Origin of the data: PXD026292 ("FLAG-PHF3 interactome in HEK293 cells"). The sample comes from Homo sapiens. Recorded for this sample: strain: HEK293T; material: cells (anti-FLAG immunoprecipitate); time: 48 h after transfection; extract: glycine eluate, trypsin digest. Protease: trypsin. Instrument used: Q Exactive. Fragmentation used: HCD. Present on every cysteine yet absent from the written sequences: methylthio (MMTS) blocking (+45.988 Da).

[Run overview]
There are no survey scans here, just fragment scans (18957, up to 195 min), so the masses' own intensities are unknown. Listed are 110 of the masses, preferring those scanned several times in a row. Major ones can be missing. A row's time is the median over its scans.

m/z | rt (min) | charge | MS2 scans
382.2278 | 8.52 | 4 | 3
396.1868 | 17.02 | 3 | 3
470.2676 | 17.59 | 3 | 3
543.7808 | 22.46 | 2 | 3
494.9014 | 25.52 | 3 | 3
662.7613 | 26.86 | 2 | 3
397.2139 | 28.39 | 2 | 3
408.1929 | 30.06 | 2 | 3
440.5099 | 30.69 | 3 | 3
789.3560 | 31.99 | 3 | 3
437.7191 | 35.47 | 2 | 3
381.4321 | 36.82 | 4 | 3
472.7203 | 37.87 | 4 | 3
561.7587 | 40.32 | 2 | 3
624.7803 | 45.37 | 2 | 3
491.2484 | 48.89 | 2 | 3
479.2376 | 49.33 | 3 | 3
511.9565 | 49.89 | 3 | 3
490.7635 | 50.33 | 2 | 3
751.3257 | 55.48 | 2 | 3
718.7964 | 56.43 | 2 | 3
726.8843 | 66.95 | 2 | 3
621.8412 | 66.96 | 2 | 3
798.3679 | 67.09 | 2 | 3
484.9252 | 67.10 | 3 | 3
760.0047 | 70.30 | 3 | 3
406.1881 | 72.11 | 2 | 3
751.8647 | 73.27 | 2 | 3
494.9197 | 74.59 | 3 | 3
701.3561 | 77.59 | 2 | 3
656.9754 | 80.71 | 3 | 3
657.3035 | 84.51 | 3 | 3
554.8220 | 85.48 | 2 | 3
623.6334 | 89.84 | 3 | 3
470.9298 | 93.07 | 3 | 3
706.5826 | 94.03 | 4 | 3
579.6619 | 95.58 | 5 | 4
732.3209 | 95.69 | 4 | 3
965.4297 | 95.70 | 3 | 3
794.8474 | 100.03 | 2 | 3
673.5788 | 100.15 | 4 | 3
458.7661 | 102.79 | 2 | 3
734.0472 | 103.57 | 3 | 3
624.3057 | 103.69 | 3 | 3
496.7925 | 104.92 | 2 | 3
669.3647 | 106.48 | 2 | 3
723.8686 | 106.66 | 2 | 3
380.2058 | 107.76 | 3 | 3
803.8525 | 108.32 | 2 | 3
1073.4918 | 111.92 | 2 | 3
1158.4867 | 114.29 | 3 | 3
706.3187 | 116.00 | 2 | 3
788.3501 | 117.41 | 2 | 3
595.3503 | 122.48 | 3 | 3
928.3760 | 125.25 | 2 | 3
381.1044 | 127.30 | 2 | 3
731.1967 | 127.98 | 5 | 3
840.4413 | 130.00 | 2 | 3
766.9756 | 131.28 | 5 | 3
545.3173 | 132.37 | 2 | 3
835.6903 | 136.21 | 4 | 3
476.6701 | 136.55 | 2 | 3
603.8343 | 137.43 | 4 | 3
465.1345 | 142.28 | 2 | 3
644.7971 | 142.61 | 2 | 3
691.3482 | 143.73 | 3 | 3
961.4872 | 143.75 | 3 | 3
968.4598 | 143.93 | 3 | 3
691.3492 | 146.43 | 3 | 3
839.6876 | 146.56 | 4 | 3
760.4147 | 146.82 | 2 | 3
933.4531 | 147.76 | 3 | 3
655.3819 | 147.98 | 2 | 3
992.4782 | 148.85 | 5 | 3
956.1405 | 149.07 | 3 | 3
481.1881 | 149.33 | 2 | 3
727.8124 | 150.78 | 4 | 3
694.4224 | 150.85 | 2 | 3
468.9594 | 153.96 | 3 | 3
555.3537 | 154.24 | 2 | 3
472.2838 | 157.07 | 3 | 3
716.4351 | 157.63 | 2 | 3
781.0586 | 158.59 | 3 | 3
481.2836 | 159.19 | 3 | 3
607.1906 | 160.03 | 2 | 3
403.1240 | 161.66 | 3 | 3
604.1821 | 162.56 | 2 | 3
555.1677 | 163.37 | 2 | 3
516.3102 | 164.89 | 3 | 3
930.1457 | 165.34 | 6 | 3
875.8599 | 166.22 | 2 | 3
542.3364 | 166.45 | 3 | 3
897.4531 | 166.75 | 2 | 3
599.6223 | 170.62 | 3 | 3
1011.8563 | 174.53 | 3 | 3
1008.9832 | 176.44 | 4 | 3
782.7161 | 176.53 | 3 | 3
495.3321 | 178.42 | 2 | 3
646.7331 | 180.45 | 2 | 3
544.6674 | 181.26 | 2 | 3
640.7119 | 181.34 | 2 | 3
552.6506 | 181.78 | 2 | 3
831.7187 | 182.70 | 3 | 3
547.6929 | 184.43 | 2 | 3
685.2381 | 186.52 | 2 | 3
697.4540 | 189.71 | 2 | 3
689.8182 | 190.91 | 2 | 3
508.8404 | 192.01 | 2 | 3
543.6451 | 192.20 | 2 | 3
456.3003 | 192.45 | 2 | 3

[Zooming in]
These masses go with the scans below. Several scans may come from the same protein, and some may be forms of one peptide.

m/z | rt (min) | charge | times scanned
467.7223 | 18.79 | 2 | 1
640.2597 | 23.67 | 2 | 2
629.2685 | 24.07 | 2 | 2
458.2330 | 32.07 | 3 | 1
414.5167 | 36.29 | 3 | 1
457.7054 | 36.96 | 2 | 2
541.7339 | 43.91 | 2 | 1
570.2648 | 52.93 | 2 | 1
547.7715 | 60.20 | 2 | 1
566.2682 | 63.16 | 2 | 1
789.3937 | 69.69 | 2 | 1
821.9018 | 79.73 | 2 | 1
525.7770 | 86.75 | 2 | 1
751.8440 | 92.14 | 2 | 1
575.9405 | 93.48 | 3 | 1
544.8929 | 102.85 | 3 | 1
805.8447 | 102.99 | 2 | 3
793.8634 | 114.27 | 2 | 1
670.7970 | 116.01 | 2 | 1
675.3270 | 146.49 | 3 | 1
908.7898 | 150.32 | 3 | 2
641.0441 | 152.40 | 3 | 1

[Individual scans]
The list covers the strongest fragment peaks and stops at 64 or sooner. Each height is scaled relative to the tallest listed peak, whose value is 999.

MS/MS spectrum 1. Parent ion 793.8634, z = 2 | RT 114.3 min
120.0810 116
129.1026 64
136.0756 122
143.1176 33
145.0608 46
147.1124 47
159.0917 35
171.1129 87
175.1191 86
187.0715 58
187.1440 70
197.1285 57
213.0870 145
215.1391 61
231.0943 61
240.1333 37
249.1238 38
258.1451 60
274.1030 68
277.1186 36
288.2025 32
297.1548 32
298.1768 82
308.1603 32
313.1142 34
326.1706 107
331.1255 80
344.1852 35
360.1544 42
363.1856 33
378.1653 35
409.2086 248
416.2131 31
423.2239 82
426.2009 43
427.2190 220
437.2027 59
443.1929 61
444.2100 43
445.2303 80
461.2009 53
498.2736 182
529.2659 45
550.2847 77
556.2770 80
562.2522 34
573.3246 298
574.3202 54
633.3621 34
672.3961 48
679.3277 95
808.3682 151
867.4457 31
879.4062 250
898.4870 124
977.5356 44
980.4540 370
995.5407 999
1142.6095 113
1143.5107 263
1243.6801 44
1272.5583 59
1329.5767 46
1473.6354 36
Hits:
1. LGSGEYTAEELCIR: confident, 99%
Matched peaks: [(980.4540, "y8"), (1143.5107, "y9"), (879.4062, "y7"), (808.3682, "y6"), (136.0756, "immonium Y"), (679.3277, "y5"), (171.1129, "b2"), (175.1191, "y1"), (331.1255, "GSGE internal"), (550.2847, "y4"), (274.1030, "SGE internal"), (258.1451, "b3"), (1272.5583, "y10"), (437.2027, "y3"), (1329.5767, "y11"), (444.2100, "b5"), (426.2009, "b5-H2O"), (240.1333, "b3-H2O"), (1473.6354, "y13"), (143.1176, "a2"), (288.2025, "y2"), (297.1548, "b4-H2O"), (416.2131, "a5")]

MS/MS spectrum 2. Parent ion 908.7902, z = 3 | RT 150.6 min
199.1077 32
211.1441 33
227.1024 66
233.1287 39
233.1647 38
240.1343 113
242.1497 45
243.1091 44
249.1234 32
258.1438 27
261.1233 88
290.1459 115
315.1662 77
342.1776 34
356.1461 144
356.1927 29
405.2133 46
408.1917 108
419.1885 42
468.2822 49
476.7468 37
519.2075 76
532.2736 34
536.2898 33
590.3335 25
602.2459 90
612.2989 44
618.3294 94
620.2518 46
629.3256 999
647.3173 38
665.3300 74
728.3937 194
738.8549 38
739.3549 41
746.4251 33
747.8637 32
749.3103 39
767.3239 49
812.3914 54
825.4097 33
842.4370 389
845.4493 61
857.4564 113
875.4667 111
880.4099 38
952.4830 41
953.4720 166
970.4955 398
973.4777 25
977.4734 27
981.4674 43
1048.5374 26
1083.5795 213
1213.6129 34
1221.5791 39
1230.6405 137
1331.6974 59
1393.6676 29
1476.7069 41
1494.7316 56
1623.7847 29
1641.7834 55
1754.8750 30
Hits:
1. EKPYFPIPEEYTFIQNVPLEDR: confident, 99%
Matched peaks: [(629.3256, "y5"), (970.4955, "y8"), (842.4370, "y7"), (1083.5795, "y9"), (728.3937, "y6"), (953.4720, "y8-NH3"), (356.1461, "PEE internal"), (1230.6405, "y10"), (290.1459, "y2"), (240.1343, "b2-H2O"), (857.4564, "b7-H2O"), (875.4667, "b7"), (408.1917, "PYF internal"), (618.3294, "PYFPI internal"), (261.1233, "PY internal"), (315.1662, "y5++"), (519.2075, "PEEY internal"), (665.3300, "b5"), (227.1024, "PE internal"), (1331.6974, "y11"), (1641.7834, "b13"), (767.3239, "PEEYTF internal"), (620.2518, "PEEYT internal"), (242.1497, "IQ internal"), (243.1091, "QN internal"), (612.2989, "y5-NH3"), (419.1885, "y3"), (1476.7069, "b12-H2O"), (739.3549, "b12-NH3++"), (952.4830, "y8-H2O"), (233.1287, "PY-CO internal"), (647.3173, "b5-H2O"), (738.8549, "b12-H2O++"), (476.7468, "y8-H2O++"), (342.1776, "QNV internal"), (532.2736, "y4"), (1213.6129, "y10-NH3"), (211.1441, "PI internal"), (536.2898, "KPYF internal"), (825.4097, "y7-NH3"), (199.1077, "PE-CO internal"), (747.8637, "b12++"), (249.1234, "TF internal"), (1754.8750, "b14"), (1393.6676, "b11"), (356.1927, "IQN internal"), (258.1438, "b2"), (973.4777, "y16-NH3++")]

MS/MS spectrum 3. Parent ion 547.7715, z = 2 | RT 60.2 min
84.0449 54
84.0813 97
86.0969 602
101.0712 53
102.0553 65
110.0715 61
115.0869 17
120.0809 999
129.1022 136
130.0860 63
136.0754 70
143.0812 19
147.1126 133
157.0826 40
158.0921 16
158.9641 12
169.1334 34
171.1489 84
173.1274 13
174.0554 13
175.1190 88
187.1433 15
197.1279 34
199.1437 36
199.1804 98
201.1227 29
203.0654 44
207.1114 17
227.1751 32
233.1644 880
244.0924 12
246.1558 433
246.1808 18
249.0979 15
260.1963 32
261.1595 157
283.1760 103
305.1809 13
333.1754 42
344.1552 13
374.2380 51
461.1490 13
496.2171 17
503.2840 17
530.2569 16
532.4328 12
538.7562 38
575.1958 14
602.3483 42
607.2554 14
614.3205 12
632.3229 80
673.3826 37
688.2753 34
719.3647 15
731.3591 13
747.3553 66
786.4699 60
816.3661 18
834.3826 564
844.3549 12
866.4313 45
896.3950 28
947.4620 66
Hits:
1. FLSDEENLK: confident, 99%
Matched peaks: [(120.0809, "immonium F"), (233.1644, "a2"), (86.0969, "immonium L/I"), (834.3826, "y7"), (261.1595, "b2"), (129.1022, "y1-H2O"), (147.1126, "y1"), (84.0813, "immonium K-NH3"), (632.3229, "y5"), (947.4620, "y8"), (747.3553, "y6"), (102.0553, "immonium E"), (130.0860, "y1-NH3"), (84.0449, "immonium E-H2O"), (374.2380, "y3"), (203.0654, "SD internal"), (260.1963, "y2"), (201.1227, "LS internal"), (816.3661, "y7-H2O"), (503.2840, "y4"), (461.1490, "SDEE internal"), (173.1274, "LS-CO internal"), (244.0924, "EN internal"), (614.3205, "y5-H2O")]

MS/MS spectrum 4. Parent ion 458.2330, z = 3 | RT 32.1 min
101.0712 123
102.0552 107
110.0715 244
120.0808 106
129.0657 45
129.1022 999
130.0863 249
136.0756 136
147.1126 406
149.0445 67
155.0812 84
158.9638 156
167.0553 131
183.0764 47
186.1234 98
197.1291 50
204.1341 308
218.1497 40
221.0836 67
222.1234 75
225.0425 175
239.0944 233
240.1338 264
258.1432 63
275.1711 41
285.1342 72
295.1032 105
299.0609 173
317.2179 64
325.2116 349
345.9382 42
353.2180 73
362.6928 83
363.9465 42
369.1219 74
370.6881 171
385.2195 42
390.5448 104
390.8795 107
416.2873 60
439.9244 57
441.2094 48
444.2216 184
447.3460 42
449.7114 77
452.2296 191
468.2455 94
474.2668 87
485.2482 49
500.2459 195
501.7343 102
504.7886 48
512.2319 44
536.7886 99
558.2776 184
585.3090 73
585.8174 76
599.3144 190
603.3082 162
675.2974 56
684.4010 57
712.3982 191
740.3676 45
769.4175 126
Hits:
1. EKLDFHEAQQK: confident, 99%
Matched peaks: [(129.1022, "y1-H2O"), (147.1126, "y1"), (240.1338, "b2-H2O"), (130.0863, "y1-NH3"), (110.0715, "immonium H"), (452.2296, "parent-H2O+++"), (444.2216, "y7++"), (558.2776, "y9++"), (370.6881, "y6++"), (603.3082, "y5"), (101.0712, "immonium Q"), (102.0552, "a1"), (120.0808, "immonium F"), (501.7343, "y8++"), (468.2455, "b4-H2O"), (474.2668, "y4"), (353.2180, "b3-H2O"), (258.1432, "b2"), (441.2094, "b7-H2O++"), (740.3676, "y6"), (275.1711, "y2")]
Probable co-eluting peptide: RVEDVLGK (2+, m/z 458.27): y2 204.1341, y3 317.2179, b3 385.2195, y4 416.2873, b4 500.2459, b5 599.3144, b6 712.3982, b7 769.4175

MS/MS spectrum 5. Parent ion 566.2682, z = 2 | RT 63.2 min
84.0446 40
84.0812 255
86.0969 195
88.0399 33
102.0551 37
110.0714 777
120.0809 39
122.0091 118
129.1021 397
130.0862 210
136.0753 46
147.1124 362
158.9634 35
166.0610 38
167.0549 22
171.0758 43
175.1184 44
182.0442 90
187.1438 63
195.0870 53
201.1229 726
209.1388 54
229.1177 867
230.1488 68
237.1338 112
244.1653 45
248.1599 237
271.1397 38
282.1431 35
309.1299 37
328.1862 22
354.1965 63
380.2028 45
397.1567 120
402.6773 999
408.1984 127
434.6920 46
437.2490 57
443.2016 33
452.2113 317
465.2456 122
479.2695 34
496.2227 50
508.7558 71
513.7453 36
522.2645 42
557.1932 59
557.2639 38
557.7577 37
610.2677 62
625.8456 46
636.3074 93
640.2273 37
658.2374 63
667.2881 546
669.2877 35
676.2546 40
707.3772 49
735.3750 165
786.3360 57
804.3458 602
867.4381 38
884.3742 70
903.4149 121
Hits:
1. DLVHGNVCTK: confident, 99%
Matched peaks: [(402.6773, "y7++"), (229.1177, "b2"), (110.0714, "immonium H"), (201.1229, "a2"), (804.3458, "y7"), (667.2881, "y6"), (129.1021, "y1-H2O"), (147.1124, "y1"), (452.2113, "y8++"), (84.0812, "immonium K-NH3"), (248.1599, "y2"), (130.0862, "y1-NH3"), (86.0969, "immonium L/I"), (735.3750, "b7"), (408.1984, "VHGN internal"), (465.2456, "b4"), (903.4149, "y8"), (397.1567, "y3"), (237.1338, "VH internal"), (636.3074, "b6"), (508.7558, "y9++"), (884.3742, "b8"), (230.1488, "y2-H2O"), (610.2677, "y5"), (437.2490, "a4"), (786.3360, "y7-H2O"), (209.1388, "VH-CO internal"), (195.0870, "HG internal"), (496.2227, "y4"), (707.3772, "a7"), (522.2645, "b5"), (557.2639, "parent-H2O++"), (271.1397, "GNV internal"), (557.7577, "parent-NH3++"), (309.1299, "HGN internal"), (443.2016, "y8-H2O++"), (88.0399, "a1"), (328.1862, "b3")]

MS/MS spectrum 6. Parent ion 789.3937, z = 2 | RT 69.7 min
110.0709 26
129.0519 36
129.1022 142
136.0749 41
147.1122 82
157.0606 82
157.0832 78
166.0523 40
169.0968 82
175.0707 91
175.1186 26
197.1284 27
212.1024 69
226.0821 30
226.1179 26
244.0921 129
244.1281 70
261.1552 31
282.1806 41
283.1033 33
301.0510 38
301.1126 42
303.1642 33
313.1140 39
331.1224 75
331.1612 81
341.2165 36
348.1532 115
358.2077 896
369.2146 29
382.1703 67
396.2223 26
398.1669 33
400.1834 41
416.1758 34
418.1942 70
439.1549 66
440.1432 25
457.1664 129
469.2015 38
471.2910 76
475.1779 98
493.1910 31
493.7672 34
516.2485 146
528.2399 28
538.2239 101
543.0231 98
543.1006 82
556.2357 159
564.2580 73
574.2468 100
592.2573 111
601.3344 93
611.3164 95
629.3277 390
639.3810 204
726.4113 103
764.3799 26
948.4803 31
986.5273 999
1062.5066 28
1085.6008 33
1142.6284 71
Hits:
1. SSSSSGVPYSPAIPNK: confident, 99%
Matched peaks: [(986.5273, "y9"), (358.2077, "y3"), (629.3277, "PYSPAI internal"), (639.3810, "y6"), (129.1022, "y1-H2O"), (244.0921, "b3-H2O"), (348.1532, "PYS internal"), (592.2573, "b7"), (726.4113, "y7"), (574.2468, "b7-H2O"), (475.1779, "b6-H2O"), (175.0707, "b2"), (157.0606, "b2-H2O"), (147.1122, "y1"), (169.0968, "PA internal"), (331.1612, "SSGV internal"), (471.2910, "y4"), (331.1224, "b4-H2O"), (564.2580, "a7"), (1142.6284, "y11"), (244.1281, "y2-NH3"), (212.1024, "PN internal"), (282.1806, "PAI internal"), (136.0749, "immonium Y"), (493.7672, "y9++"), (1085.6008, "y10"), (261.1552, "y2"), (493.1910, "b6"), (369.2146, "SPAI internal"), (197.1284, "VP internal"), (396.2223, "AIPN internal")]

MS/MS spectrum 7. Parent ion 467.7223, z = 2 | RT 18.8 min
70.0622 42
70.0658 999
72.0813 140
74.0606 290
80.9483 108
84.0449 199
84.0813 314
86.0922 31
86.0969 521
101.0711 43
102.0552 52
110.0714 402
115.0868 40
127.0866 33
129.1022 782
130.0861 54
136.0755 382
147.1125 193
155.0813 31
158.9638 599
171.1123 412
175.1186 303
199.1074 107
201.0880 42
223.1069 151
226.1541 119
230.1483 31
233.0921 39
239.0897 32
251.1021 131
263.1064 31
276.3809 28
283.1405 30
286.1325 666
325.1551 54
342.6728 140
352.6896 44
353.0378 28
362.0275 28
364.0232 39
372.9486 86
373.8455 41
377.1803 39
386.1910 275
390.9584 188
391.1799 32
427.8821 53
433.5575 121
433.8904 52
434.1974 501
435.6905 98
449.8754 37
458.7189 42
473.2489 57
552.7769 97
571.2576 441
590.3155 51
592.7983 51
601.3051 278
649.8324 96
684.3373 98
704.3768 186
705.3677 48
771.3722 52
Hits:
1. YSLHGSDR: confident, 99%
Matched peaks: [(286.1325, "y5++"), (86.0969, "immonium L/I"), (434.1974, "y4"), (571.2576, "y5"), (110.0714, "immonium H"), (136.0755, "immonium Y"), (175.1186, "y1"), (386.1910, "y7++"), (223.1069, "a2"), (342.6728, "y6++"), (251.1021, "b2"), (684.3373, "y6"), (771.3722, "y7"), (458.7189, "parent-H2O++"), (233.0921, "b2-H2O"), (377.1803, "y3")]

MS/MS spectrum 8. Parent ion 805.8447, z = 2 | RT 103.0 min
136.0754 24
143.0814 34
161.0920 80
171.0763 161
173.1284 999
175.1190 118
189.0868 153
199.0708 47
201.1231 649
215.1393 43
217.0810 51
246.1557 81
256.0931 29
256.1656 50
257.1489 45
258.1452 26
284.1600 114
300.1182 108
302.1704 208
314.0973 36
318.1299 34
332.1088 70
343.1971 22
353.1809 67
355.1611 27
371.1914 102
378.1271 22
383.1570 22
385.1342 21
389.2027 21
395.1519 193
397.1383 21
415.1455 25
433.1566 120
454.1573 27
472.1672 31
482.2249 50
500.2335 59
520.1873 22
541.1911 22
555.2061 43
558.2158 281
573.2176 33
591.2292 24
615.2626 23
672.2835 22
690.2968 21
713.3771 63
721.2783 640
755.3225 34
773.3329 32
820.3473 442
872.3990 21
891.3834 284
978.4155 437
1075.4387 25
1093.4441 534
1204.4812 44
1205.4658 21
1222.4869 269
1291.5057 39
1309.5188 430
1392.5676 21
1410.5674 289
Hits:
1. SLTSEDSAVYYCAR: confident, 99%
Matched peaks: [(173.1284, "a2"), (201.1231, "b2"), (721.2783, "y5"), (1093.4441, "y9"), (820.3473, "y6"), (978.4155, "y8"), (1309.5188, "y11"), (1410.5674, "y12"), (891.3834, "y7"), (558.2158, "y4"), (1222.4869, "y10"), (302.1704, "b3"), (395.1519, "y3"), (171.0763, "TS-H2O internal"), (189.0868, "TS internal"), (433.1566, "TSED internal"), (175.1190, "y1"), (284.1600, "b3-H2O"), (300.1182, "TSE-H2O internal"), (371.1914, "b4-H2O"), (246.1557, "y2"), (161.0920, "TS-CO internal"), (332.1088, "SED internal"), (500.2335, "b5-H2O"), (217.0810, "SE internal"), (199.0708, "SE-H2O internal"), (1204.4812, "y10-H2O"), (215.1393, "LT internal"), (1291.5057, "y11-H2O"), (314.0973, "SED-H2O internal"), (318.1299, "TSE internal"), (773.3329, "b8-H2O"), (258.1452, "SAV internal"), (1075.4387, "y9-H2O"), (136.0754, "immonium Y"), (615.2626, "b6-H2O"), (541.1911, "y4-NH3"), (378.1271, "y3-NH3"), (389.2027, "b4"), (1205.4658, "y10-NH3"), (872.3990, "b9-H2O")]

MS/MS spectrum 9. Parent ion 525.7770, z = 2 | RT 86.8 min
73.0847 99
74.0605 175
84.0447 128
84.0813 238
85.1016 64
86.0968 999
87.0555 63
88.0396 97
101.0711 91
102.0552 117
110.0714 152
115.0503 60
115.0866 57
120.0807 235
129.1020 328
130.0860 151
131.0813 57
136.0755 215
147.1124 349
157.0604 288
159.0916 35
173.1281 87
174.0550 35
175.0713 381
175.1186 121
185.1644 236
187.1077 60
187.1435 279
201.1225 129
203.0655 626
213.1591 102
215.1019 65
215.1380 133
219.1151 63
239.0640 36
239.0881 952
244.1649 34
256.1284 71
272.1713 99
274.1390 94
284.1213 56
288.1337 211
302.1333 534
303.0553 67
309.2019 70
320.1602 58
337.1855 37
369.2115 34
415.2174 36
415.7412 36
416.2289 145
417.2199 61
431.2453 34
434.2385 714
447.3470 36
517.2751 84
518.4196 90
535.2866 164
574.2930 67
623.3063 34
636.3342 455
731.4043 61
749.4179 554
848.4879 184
Hits:
1. SDVLTTPW(kyn)K: fairly confident, 90%
Matched peaks: [(86.0968, "immonium L/I"), (434.2385, "y3"), (203.0655, "b2"), (749.4179, "y6"), (302.1333, "b3"), (636.3342, "y5"), (175.0713, "a2"), (147.1124, "y1"), (129.1020, "y1-H2O"), (187.1435, "LT-CO internal"), (84.0813, "immonium K-NH3"), (185.1644, "VL-CO internal"), (288.1337, "PW(kyn) internal"), (848.4879, "y7"), (74.0605, "immonium T"), (535.2866, "y4"), (130.0860, "y1-NH3"), (416.2289, "y7-NH3++"), (215.1380, "LT internal"), (213.1591, "VL internal"), (88.0396, "immonium D"), (274.1390, "a3"), (517.2751, "y4-H2O"), (215.1019, "DV internal"), (731.4043, "y6-H2O"), (187.1077, "DV-CO internal"), (320.1602, "y2-NH3"), (284.1213, "b3-H2O"), (337.1855, "y2"), (415.7412, "y7-H2O++"), (415.2174, "b4"), (159.0916, "immonium W")]

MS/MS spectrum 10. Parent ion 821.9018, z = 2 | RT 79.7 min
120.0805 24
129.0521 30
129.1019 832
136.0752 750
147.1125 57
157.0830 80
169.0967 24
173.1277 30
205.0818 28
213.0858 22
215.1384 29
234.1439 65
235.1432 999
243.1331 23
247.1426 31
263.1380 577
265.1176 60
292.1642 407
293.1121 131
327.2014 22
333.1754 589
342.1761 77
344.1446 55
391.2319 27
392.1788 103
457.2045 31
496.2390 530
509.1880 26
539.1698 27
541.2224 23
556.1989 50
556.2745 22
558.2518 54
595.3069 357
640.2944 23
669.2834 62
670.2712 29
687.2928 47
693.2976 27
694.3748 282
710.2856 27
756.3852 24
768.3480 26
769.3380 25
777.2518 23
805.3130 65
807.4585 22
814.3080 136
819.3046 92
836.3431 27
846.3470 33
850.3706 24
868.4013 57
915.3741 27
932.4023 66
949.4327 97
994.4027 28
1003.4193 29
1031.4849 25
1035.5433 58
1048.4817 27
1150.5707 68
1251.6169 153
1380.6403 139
Hits:
1. VYETDNNIVVYKGE: confident, 99%
Matched peaks: [(235.1432, "a2"), (136.0752, "immonium Y"), (333.1754, "y3"), (263.1380, "b2"), (496.2390, "y4"), (292.1642, "YK internal"), (595.3069, "y5"), (694.3748, "y6"), (1251.6169, "y11"), (293.1121, "YE internal"), (392.1788, "b3"), (342.1761, "NNI internal"), (1150.5707, "y10"), (932.4023, "b8-NH3"), (265.1176, "YE-CO internal"), (1035.5433, "y9"), (457.2045, "DNNI internal"), (205.0818, "y2"), (836.3431, "b7"), (1048.4817, "b9"), (391.2319, "VYK internal"), (509.1880, "YETD internal"), (327.2014, "NIV internal"), (807.4585, "y7")]

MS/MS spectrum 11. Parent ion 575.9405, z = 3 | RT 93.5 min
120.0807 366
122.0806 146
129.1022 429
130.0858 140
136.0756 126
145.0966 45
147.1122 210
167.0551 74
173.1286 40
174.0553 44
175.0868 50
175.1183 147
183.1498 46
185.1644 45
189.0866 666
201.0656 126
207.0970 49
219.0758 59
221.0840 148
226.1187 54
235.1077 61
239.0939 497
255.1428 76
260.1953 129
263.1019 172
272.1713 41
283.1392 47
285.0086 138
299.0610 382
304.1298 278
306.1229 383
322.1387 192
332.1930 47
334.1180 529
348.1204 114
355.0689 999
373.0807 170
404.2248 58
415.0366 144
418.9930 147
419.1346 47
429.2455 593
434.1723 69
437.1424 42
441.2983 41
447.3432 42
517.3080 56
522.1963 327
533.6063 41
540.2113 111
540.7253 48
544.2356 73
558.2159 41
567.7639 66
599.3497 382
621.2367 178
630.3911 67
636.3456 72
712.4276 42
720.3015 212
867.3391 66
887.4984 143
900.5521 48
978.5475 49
Hits:
1. KDCEVVM(ox)M(ox)IGLPGAGK: confident, 99%
Matched peaks: [(429.2455, "y5"), (129.1022, "y1-H2O"), (599.3497, "y7"), (720.3015, "b6"), (147.1122, "y1"), (621.2367, "b5"), (130.0858, "y1-NH3"), (434.1723, "b7++"), (867.3391, "b7"), (226.1187, "b2-H2O"), (332.1930, "y4"), (712.4276, "y8")]

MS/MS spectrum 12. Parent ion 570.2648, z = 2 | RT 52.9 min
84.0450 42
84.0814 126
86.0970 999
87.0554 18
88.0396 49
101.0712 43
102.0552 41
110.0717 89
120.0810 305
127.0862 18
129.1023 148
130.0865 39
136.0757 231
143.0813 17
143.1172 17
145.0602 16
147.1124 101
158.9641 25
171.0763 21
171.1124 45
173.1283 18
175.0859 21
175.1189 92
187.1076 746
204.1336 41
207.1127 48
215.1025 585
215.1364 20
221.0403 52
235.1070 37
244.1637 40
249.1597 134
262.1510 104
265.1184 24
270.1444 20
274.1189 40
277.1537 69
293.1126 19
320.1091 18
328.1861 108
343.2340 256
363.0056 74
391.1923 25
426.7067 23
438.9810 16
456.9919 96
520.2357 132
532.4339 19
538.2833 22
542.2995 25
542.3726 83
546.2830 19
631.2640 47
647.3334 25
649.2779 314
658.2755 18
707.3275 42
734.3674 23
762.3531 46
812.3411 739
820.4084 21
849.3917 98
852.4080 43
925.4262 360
Hits:
1. DVIYEEESR: confident, 99%
Matched peaks: [(86.0970, "immonium L/I"), (187.1076, "a2"), (812.3411, "y6"), (215.1025, "b2"), (925.4262, "y7"), (649.2779, "y5"), (136.0757, "immonium Y"), (249.1597, "IY-CO internal"), (520.2357, "y4"), (328.1861, "b3"), (262.1510, "y2"), (175.1189, "y1"), (277.1537, "IY internal"), (88.0396, "a1"), (631.2640, "y5-H2O"), (84.0450, "immonium E-H2O"), (102.0552, "immonium E"), (391.1923, "y3"), (265.1184, "YE-CO internal"), (293.1126, "YE internal")]

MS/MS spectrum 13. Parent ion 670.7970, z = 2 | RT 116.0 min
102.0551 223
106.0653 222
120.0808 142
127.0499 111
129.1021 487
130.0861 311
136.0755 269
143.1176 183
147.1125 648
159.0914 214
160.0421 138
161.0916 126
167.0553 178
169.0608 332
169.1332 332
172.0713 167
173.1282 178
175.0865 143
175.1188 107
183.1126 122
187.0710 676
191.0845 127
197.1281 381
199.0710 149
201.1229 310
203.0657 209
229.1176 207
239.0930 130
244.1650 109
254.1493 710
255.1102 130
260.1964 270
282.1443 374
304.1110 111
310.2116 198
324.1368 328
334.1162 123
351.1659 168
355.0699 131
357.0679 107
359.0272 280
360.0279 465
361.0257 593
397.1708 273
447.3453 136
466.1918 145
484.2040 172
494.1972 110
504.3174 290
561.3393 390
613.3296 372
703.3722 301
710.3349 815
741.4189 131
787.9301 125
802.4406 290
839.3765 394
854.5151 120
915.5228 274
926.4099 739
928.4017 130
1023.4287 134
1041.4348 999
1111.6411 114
Hits:
1. EGIDSECGPFIK: confident, 99%
Matched peaks: [(1041.4348, "y9"), (710.3349, "y6"), (926.4099, "y8"), (187.0710, "b2"), (147.1125, "y1"), (129.1021, "y1-H2O"), (839.3765, "y7"), (561.3393, "y5"), (282.1443, "b3-H2O"), (169.0608, "b2-H2O"), (130.0861, "y1-NH3"), (201.1229, "ID-CO internal"), (504.3174, "y4"), (397.1708, "b4-H2O"), (260.1964, "y2"), (102.0551, "a1"), (203.0657, "DS internal"), (229.1176, "ID internal"), (484.2040, "b5-H2O"), (120.0808, "immonium F"), (1023.4287, "y9-H2O")]

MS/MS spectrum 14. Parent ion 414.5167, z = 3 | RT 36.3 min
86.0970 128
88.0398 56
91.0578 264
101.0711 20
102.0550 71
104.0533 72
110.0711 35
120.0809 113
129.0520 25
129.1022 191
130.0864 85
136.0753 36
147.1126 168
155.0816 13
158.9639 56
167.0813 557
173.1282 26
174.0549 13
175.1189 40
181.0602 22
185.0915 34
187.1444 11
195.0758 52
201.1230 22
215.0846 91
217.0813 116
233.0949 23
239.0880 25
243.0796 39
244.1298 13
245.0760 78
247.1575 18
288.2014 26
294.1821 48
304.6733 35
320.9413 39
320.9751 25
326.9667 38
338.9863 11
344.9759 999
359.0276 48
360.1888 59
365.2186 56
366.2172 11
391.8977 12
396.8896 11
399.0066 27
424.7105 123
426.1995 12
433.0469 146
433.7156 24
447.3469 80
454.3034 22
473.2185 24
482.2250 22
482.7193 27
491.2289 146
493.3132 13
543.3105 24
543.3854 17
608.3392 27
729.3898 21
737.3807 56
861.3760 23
Hits:
1. EMDEEDKAFK: confident, 99%
Matched peaks: [(129.1022, "y1-H2O"), (147.1126, "y1"), (491.2289, "y8++"), (424.7105, "y7-H2O++"), (120.0809, "immonium F"), (130.0864, "y1-NH3"), (104.0533, "immonium M"), (102.0550, "a1"), (360.1888, "y6-H2O++"), (88.0398, "immonium D"), (737.3807, "y6"), (365.2186, "y3"), (294.1821, "y2"), (243.0796, "b2-H2O"), (304.6733, "y5++"), (482.7193, "y8-NH3++"), (608.3392, "y5"), (433.7156, "y7++"), (233.0949, "a2"), (482.2250, "y8-H2O++"), (247.1575, "y4++"), (493.3132, "y4")]

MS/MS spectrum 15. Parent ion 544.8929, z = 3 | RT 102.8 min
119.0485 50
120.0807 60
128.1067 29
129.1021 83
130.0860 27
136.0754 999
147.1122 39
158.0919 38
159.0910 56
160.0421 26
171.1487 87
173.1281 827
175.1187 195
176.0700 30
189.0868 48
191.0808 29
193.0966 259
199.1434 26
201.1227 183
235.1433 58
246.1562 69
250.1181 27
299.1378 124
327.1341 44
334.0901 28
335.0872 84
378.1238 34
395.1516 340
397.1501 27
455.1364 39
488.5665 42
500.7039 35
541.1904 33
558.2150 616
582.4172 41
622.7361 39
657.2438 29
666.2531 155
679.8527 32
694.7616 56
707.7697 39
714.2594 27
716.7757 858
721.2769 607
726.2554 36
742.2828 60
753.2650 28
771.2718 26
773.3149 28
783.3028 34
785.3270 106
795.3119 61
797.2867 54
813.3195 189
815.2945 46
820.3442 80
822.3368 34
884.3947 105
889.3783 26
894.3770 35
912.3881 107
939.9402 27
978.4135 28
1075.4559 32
Relative to scan 8, this peptide measures about 21.98 Da heavier. The peaks in common include that scan's b2, y1, y2, y3, y4, y5, y6 and y8.
Hits:
1. SLTSEDSAVYYCAR and a sodium ion in place of a proton (+21.982 Da), position not fixed by the fragments: fairly confident, 90%
Matched peaks: [(136.0754, "immonium Y"), (716.7757, "y12++"), (173.1281, "a2"), (558.2150, "y4"), (721.2769, "y5"), (395.1516, "y3"), (175.1187, "y1"), (813.3195, "b8"), (201.1227, "b2"), (666.2531, "y11++"), (299.1378, "YY-CO internal"), (912.3881, "b9"), (785.3270, "a8"), (884.3947, "a9"), (820.3442, "y6"), (246.1562, "y2"), (795.3119, "b8-H2O"), (742.2828, "b7"), (189.0868, "TS internal"), (327.1341, "YY internal"), (455.1364, "TSED(na) internal"), (622.7361, "y10++"), (707.7697, "y12-H2O++"), (158.0919, "y1-NH3"), (894.3770, "b9-H2O"), (378.1238, "y3-NH3"), (541.1904, "y4-NH3"), (1075.4559, "b10"), (657.2438, "y11-H2O++"), (978.4135, "y8"), (773.3149, "y13++")]

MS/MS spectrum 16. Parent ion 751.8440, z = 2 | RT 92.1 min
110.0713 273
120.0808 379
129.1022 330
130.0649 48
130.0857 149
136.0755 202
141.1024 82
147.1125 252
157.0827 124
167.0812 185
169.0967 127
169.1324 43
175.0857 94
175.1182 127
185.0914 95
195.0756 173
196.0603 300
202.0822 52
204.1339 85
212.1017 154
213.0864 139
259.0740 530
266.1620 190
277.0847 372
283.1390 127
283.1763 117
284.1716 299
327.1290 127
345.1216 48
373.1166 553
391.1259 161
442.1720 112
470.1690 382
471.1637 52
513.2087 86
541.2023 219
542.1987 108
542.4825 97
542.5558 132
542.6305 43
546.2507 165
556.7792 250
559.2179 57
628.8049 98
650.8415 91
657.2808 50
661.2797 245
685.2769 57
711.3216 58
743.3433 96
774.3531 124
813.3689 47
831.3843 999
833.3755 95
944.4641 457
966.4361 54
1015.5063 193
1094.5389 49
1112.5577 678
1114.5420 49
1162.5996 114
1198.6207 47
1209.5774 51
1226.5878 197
Hits:
1. EM(ox)NPALGIDCLHK: confident, 99%
Matched peaks: [(831.3843, "y7"), (1112.5577, "y10"), (373.1166, "b3-H2O"), (259.0740, "b2-H2O"), (944.4641, "y8"), (470.1690, "b4-H2O"), (277.0847, "b2"), (129.1022, "y1-H2O"), (284.1716, "y2"), (110.0713, "immonium H"), (147.1125, "y1"), (556.7792, "y10++"), (661.2797, "y5"), (541.2023, "b5-H2O"), (1226.5878, "y11"), (1015.5063, "y9"), (266.1620, "y2-H2O"), (546.2507, "y4"), (391.1259, "b3"), (212.1017, "NP internal"), (130.0857, "y1-NH3"), (213.0864, "b2-CH4SO"), (327.1290, "b3-CH4SO"), (169.0967, "PA internal"), (283.1390, "NPA internal"), (774.3531, "y6"), (141.1024, "PA-CO internal"), (559.2179, "b5"), (1209.5774, "y11-NH3"), (1094.5389, "y10-H2O"), (813.3689, "y7-H2O")]

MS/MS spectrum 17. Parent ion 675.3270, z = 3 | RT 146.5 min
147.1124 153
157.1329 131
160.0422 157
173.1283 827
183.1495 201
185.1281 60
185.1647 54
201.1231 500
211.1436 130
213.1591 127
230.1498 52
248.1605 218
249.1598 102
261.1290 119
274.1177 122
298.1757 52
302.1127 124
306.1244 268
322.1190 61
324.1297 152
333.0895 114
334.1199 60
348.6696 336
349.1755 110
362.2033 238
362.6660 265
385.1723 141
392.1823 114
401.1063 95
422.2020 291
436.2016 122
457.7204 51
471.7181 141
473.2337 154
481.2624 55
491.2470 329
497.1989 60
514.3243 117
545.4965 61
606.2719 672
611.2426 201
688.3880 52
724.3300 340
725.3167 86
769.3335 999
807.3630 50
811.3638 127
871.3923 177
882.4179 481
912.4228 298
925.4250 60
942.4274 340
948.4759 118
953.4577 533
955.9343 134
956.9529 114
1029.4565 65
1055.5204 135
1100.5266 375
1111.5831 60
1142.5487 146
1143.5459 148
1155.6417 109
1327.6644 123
Hits:
1. ISPLCHNLFALYDENTK: confident, 99%
Matched peaks: [(769.3335, "y6"), (173.1283, "a2"), (606.2719, "y5"), (953.4577, "y8"), (201.1231, "b2"), (882.4179, "y7"), (1100.5266, "y9"), (724.3300, "PLCHNL internal"), (491.2470, "y4"), (912.4228, "y15++"), (362.2033, "y3"), (248.1605, "y2"), (183.1495, "PL-CO internal"), (611.2426, "PLCHN internal"), (473.2337, "y4-H2O"), (147.1124, "y1"), (1143.5459, "b10 iso1"), (1142.5487, "b10"), (385.1723, "y6++"), (955.9343, "y16++"), (157.1329, "AL-CO internal"), (211.1436, "PL internal"), (811.3638, "b7"), (1327.6644, "y11"), (392.1823, "LYD internal"), (401.1063, "CHN internal"), (185.1281, "AL internal"), (497.1989, "PLCH internal"), (230.1498, "y2-H2O"), (298.1757, "b3"), (807.3630, "y13++")]

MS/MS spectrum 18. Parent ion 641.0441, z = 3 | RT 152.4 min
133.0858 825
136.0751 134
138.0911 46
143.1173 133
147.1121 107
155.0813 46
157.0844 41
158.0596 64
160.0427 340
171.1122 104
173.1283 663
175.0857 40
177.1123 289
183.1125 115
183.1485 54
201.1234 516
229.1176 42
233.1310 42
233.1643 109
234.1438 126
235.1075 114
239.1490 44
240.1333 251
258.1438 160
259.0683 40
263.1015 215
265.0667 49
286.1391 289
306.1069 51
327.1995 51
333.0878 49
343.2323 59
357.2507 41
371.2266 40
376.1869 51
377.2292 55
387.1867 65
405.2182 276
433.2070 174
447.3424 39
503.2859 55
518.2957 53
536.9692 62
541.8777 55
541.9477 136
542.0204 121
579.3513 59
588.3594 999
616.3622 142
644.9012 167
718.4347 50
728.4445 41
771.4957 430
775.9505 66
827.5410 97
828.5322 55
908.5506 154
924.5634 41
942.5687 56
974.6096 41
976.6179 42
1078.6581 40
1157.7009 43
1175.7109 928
Hits:
1. VTGLDFIPGLHPILTLSK: confident, 99%
Matched peaks: [(588.3594, "y11++"), (1175.7109, "y11"), (173.1283, "a2"), (201.1234, "b2"), (771.4957, "y7"), (286.1391, "GLD internal"), (240.1333, "b3-H2O"), (263.1015, "DF internal"), (433.2070, "GLDF internal"), (644.9012, "y12++"), (258.1438, "b3"), (908.5506, "y8"), (143.1173, "GL-CO internal"), (234.1438, "y2"), (183.1125, "b2-H2O"), (235.1075, "DF-CO internal"), (147.1121, "y1"), (171.1122, "GL internal"), (775.9505, "y14++"), (387.1867, "TGLD internal"), (343.2323, "a4"), (579.3513, "y11-H2O++"), (376.1869, "LDF internal"), (718.4347, "y13++"), (155.0813, "PG internal"), (1157.7009, "y11-H2O"), (229.1176, "LD internal"), (371.2266, "b4"), (1078.6581, "y10")]

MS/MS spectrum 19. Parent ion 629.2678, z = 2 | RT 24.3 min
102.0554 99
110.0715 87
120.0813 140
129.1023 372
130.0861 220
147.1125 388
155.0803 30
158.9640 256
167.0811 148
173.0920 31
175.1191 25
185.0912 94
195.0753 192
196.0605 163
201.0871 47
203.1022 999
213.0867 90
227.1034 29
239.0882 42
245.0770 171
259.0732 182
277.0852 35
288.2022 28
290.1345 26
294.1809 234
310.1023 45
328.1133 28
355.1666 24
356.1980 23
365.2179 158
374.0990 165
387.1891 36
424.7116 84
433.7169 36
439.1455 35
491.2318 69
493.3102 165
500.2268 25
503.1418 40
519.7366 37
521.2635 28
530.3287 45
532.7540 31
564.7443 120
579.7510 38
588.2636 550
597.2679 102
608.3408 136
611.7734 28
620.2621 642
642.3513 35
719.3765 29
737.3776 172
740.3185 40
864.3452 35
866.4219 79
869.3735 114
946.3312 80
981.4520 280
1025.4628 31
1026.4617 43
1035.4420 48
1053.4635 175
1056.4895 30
Relative to scan 14, this peptide measures about 15.99 Da heavier. Shared peaks include that scan's y1, y2, y3, y4, y5, y6, y7++ and y8++.
Hits:
1. EM(ox)DEEDKAFK: confident, 99%
Matched peaks: [(620.2621, "parent-H2O++"), (147.1125, "y1"), (129.1023, "y1-H2O"), (981.4520, "y8"), (294.1809, "y2"), (130.0861, "y1-NH3"), (259.0732, "b2-H2O"), (737.3776, "y6"), (245.0770, "DE internal"), (493.3102, "y4"), (374.0990, "b3-H2O"), (365.2179, "y3"), (120.0813, "immonium F"), (608.3408, "y5"), (564.7443, "y9++"), (597.2679, "parent-CH4SO++"), (102.0554, "a1"), (213.0867, "b2-CH4SO"), (424.7116, "y7-H2O++"), (946.3312, "b8-H2O"), (866.4219, "y7"), (491.2318, "y8++"), (503.1418, "b4-H2O"), (433.7169, "y7++"), (277.0852, "b2"), (719.3765, "y6-H2O"), (328.1133, "b3-CH4SO")]
Probable co-eluting peptide: AEGPGRGDEPSPS (2+, m/z 628.28): b2 201.0871, y2 203.1022, y3 290.1345, y4 387.1891, b9 869.3735, b11 1053.4635

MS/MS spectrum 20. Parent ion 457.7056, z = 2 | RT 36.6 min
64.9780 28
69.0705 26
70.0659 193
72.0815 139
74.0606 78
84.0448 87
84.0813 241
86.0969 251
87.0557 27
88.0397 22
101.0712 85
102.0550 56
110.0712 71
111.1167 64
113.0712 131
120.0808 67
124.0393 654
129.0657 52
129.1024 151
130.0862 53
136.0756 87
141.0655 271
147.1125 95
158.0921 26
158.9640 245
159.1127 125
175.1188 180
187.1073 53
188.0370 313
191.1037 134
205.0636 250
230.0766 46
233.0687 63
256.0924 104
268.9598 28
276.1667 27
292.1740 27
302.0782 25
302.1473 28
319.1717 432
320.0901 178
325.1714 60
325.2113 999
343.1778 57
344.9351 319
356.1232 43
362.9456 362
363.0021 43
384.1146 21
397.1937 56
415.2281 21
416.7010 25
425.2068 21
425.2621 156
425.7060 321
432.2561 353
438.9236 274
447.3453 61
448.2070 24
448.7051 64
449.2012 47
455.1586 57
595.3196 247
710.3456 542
Hits:
1. GM(ox)DYLGSR: confident, 99%
Matched peaks: [(710.3456, "y6"), (319.1717, "y3"), (432.2561, "y4"), (425.7060, "parent-CH4SO++"), (141.0655, "b2-CH4SO"), (86.0969, "immonium L/I"), (205.0636, "b2"), (595.3196, "y5"), (175.1188, "y1"), (320.0901, "b3"), (256.0924, "b3-CH4SO"), (136.0756, "immonium Y"), (449.2012, "DYLG internal"), (302.1473, "y3-NH3"), (158.0921, "y1-NH3"), (302.0782, "b3-H2O"), (88.0397, "immonium D"), (415.2281, "y4-NH3")]

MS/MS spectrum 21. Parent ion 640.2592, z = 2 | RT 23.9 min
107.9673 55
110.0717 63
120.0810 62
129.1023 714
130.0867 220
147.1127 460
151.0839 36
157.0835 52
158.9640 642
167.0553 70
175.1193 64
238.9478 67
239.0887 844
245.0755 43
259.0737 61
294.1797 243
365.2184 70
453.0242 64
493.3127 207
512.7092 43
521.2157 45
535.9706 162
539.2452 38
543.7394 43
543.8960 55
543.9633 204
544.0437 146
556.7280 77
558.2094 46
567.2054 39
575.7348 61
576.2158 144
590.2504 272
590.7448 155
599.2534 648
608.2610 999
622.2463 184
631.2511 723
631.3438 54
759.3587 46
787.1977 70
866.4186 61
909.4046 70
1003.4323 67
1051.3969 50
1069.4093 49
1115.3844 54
Compared with scan 19, the neutral mass is about 21.98 Da heavier. Recurring here: scan 19's y1, y2, y3, y4 and y7. Moved by the same mass, divided by the ion's charge: that scan's y8 to 1003.4323, y9++ to 575.7348.
Hits:
1. EM(ox)DEEDKAFK with a sodium ion in place of a proton (+21.982 Da); the site is not settled: fairly confident, 90%
Matched peaks: [(608.2610, "parent-CH4SO++"), (631.2511, "parent-H2O++"), (129.1023, "y1-H2O"), (147.1127, "y1"), (294.1797, "y2"), (130.0867, "y1-NH3"), (493.3127, "y4"), (365.2184, "y3"), (787.1977, "b6"), (1003.4323, "y8"), (120.0810, "immonium F"), (575.7348, "y9++"), (866.4186, "y7"), (259.0737, "b2-H2O"), (1115.3844, "b9-H2O"), (1069.4093, "b9-CH4SO"), (543.7394, "y9-CH4SO++"), (567.2054, "b9++")]

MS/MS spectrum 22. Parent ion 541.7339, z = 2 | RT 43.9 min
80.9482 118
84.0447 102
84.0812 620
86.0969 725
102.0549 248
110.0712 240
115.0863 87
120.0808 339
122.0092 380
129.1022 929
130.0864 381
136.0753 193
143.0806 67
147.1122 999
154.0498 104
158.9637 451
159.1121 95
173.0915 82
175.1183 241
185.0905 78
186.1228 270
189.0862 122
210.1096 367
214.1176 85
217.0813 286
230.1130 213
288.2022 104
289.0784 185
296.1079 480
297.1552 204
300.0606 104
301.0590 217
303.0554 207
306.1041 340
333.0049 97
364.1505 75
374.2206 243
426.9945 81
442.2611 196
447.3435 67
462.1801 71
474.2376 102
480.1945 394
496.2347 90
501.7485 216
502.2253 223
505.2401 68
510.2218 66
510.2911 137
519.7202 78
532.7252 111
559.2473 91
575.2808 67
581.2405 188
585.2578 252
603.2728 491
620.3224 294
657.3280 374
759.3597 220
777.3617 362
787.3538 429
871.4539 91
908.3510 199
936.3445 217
Hits:
1. CRPVTPSCK: confident, 99%
Matched peaks: [(147.1122, "y1"), (129.1022, "y1-H2O"), (84.0812, "immonium K-NH3"), (603.2728, "b5"), (296.1079, "y2"), (787.3538, "b7"), (480.1945, "y4"), (130.0864, "y1-NH3"), (122.0092, "a1"), (777.3617, "y7"), (306.1041, "b2"), (585.2578, "b5-H2O"), (502.2253, "b4"), (759.3597, "a7"), (936.3445, "b8"), (581.2405, "y5"), (289.0784, "b2-NH3"), (532.7252, "parent-H2O++"), (462.1801, "y4-H2O"), (575.2808, "a5")]

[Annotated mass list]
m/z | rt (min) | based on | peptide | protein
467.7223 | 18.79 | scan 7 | YSLHGSDR | JAK1
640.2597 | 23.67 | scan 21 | EM(ox)DEEDKAFK plus a sodium ion in place of a proton (+21.982 Da), site not determined | TMA7
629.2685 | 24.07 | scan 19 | EM(ox)DEEDKAFK | TMA7
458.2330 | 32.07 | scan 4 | EKLDFHEAQQK | ZNF638
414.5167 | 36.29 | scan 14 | EMDEEDKAFK | TMA7
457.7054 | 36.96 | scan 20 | GM(ox)DYLGSR | JAK1
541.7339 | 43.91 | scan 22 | CRPVTPSCK | JAK1
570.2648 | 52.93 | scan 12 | DVIYEEESR | SATB2
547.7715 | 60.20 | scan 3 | FLSDEENLK | PTS
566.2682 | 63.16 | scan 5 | DLVHGNVCTK | JAK1
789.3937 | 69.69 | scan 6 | SSSSSGVPYSPAIPNK | EXOC7
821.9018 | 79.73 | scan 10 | VYETDNNIVVYKGE | PTS
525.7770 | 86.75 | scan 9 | SDVLTTPW(kyn)K | JAK1
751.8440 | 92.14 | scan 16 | EM(ox)NPALGIDCLHK | CCT5
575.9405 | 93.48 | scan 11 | KDCEVVM(ox)M(ox)IGLPGAGK | HNRNPU
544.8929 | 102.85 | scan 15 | SLTSEDSAVYYCAR + a sodium ion in place of a proton (+21.982 Da) (site open) | -
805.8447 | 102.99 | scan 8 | SLTSEDSAVYYCAR | -
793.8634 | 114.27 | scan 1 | LGSGEYTAEELCIR | JAK1
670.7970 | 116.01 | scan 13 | EGIDSECGPFIK | JAK1
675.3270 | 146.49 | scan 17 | ISPLCHNLFALYDENTK | JAK1
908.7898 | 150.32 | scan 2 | EKPYFPIPEEYTFIQNVPLEDR | HNRNPU
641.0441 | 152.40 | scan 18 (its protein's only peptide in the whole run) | VTGLDFIPGLHPILTLSK | LEP (rests on one peptide)

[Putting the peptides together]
- Scans 1, 5, 7, 9, 13, 17, 20 and 22: 8 peptides of Tyrosine-protein kinase JAK1 (JAK1, P23458). These scans cover residues 50-63, 70-86, 507-514, 683-691, 709-718, 725-736, 810-818 and 990-997 of its 1154 residues.
- Scans 2 and 11: 2 peptides of Heterogeneous nuclear ribonucleoprotein U (HNRNPU, Q00839). These scans cover residues 463-484 and 495-510 of its 825 residues.
- Scans 3 and 10: 2 peptides of 6-pyruvoyl tetrahydrobiopterin synthase (PTS, Q03393). These scans cover residues 30-38 and 132-145 of its 145 residues.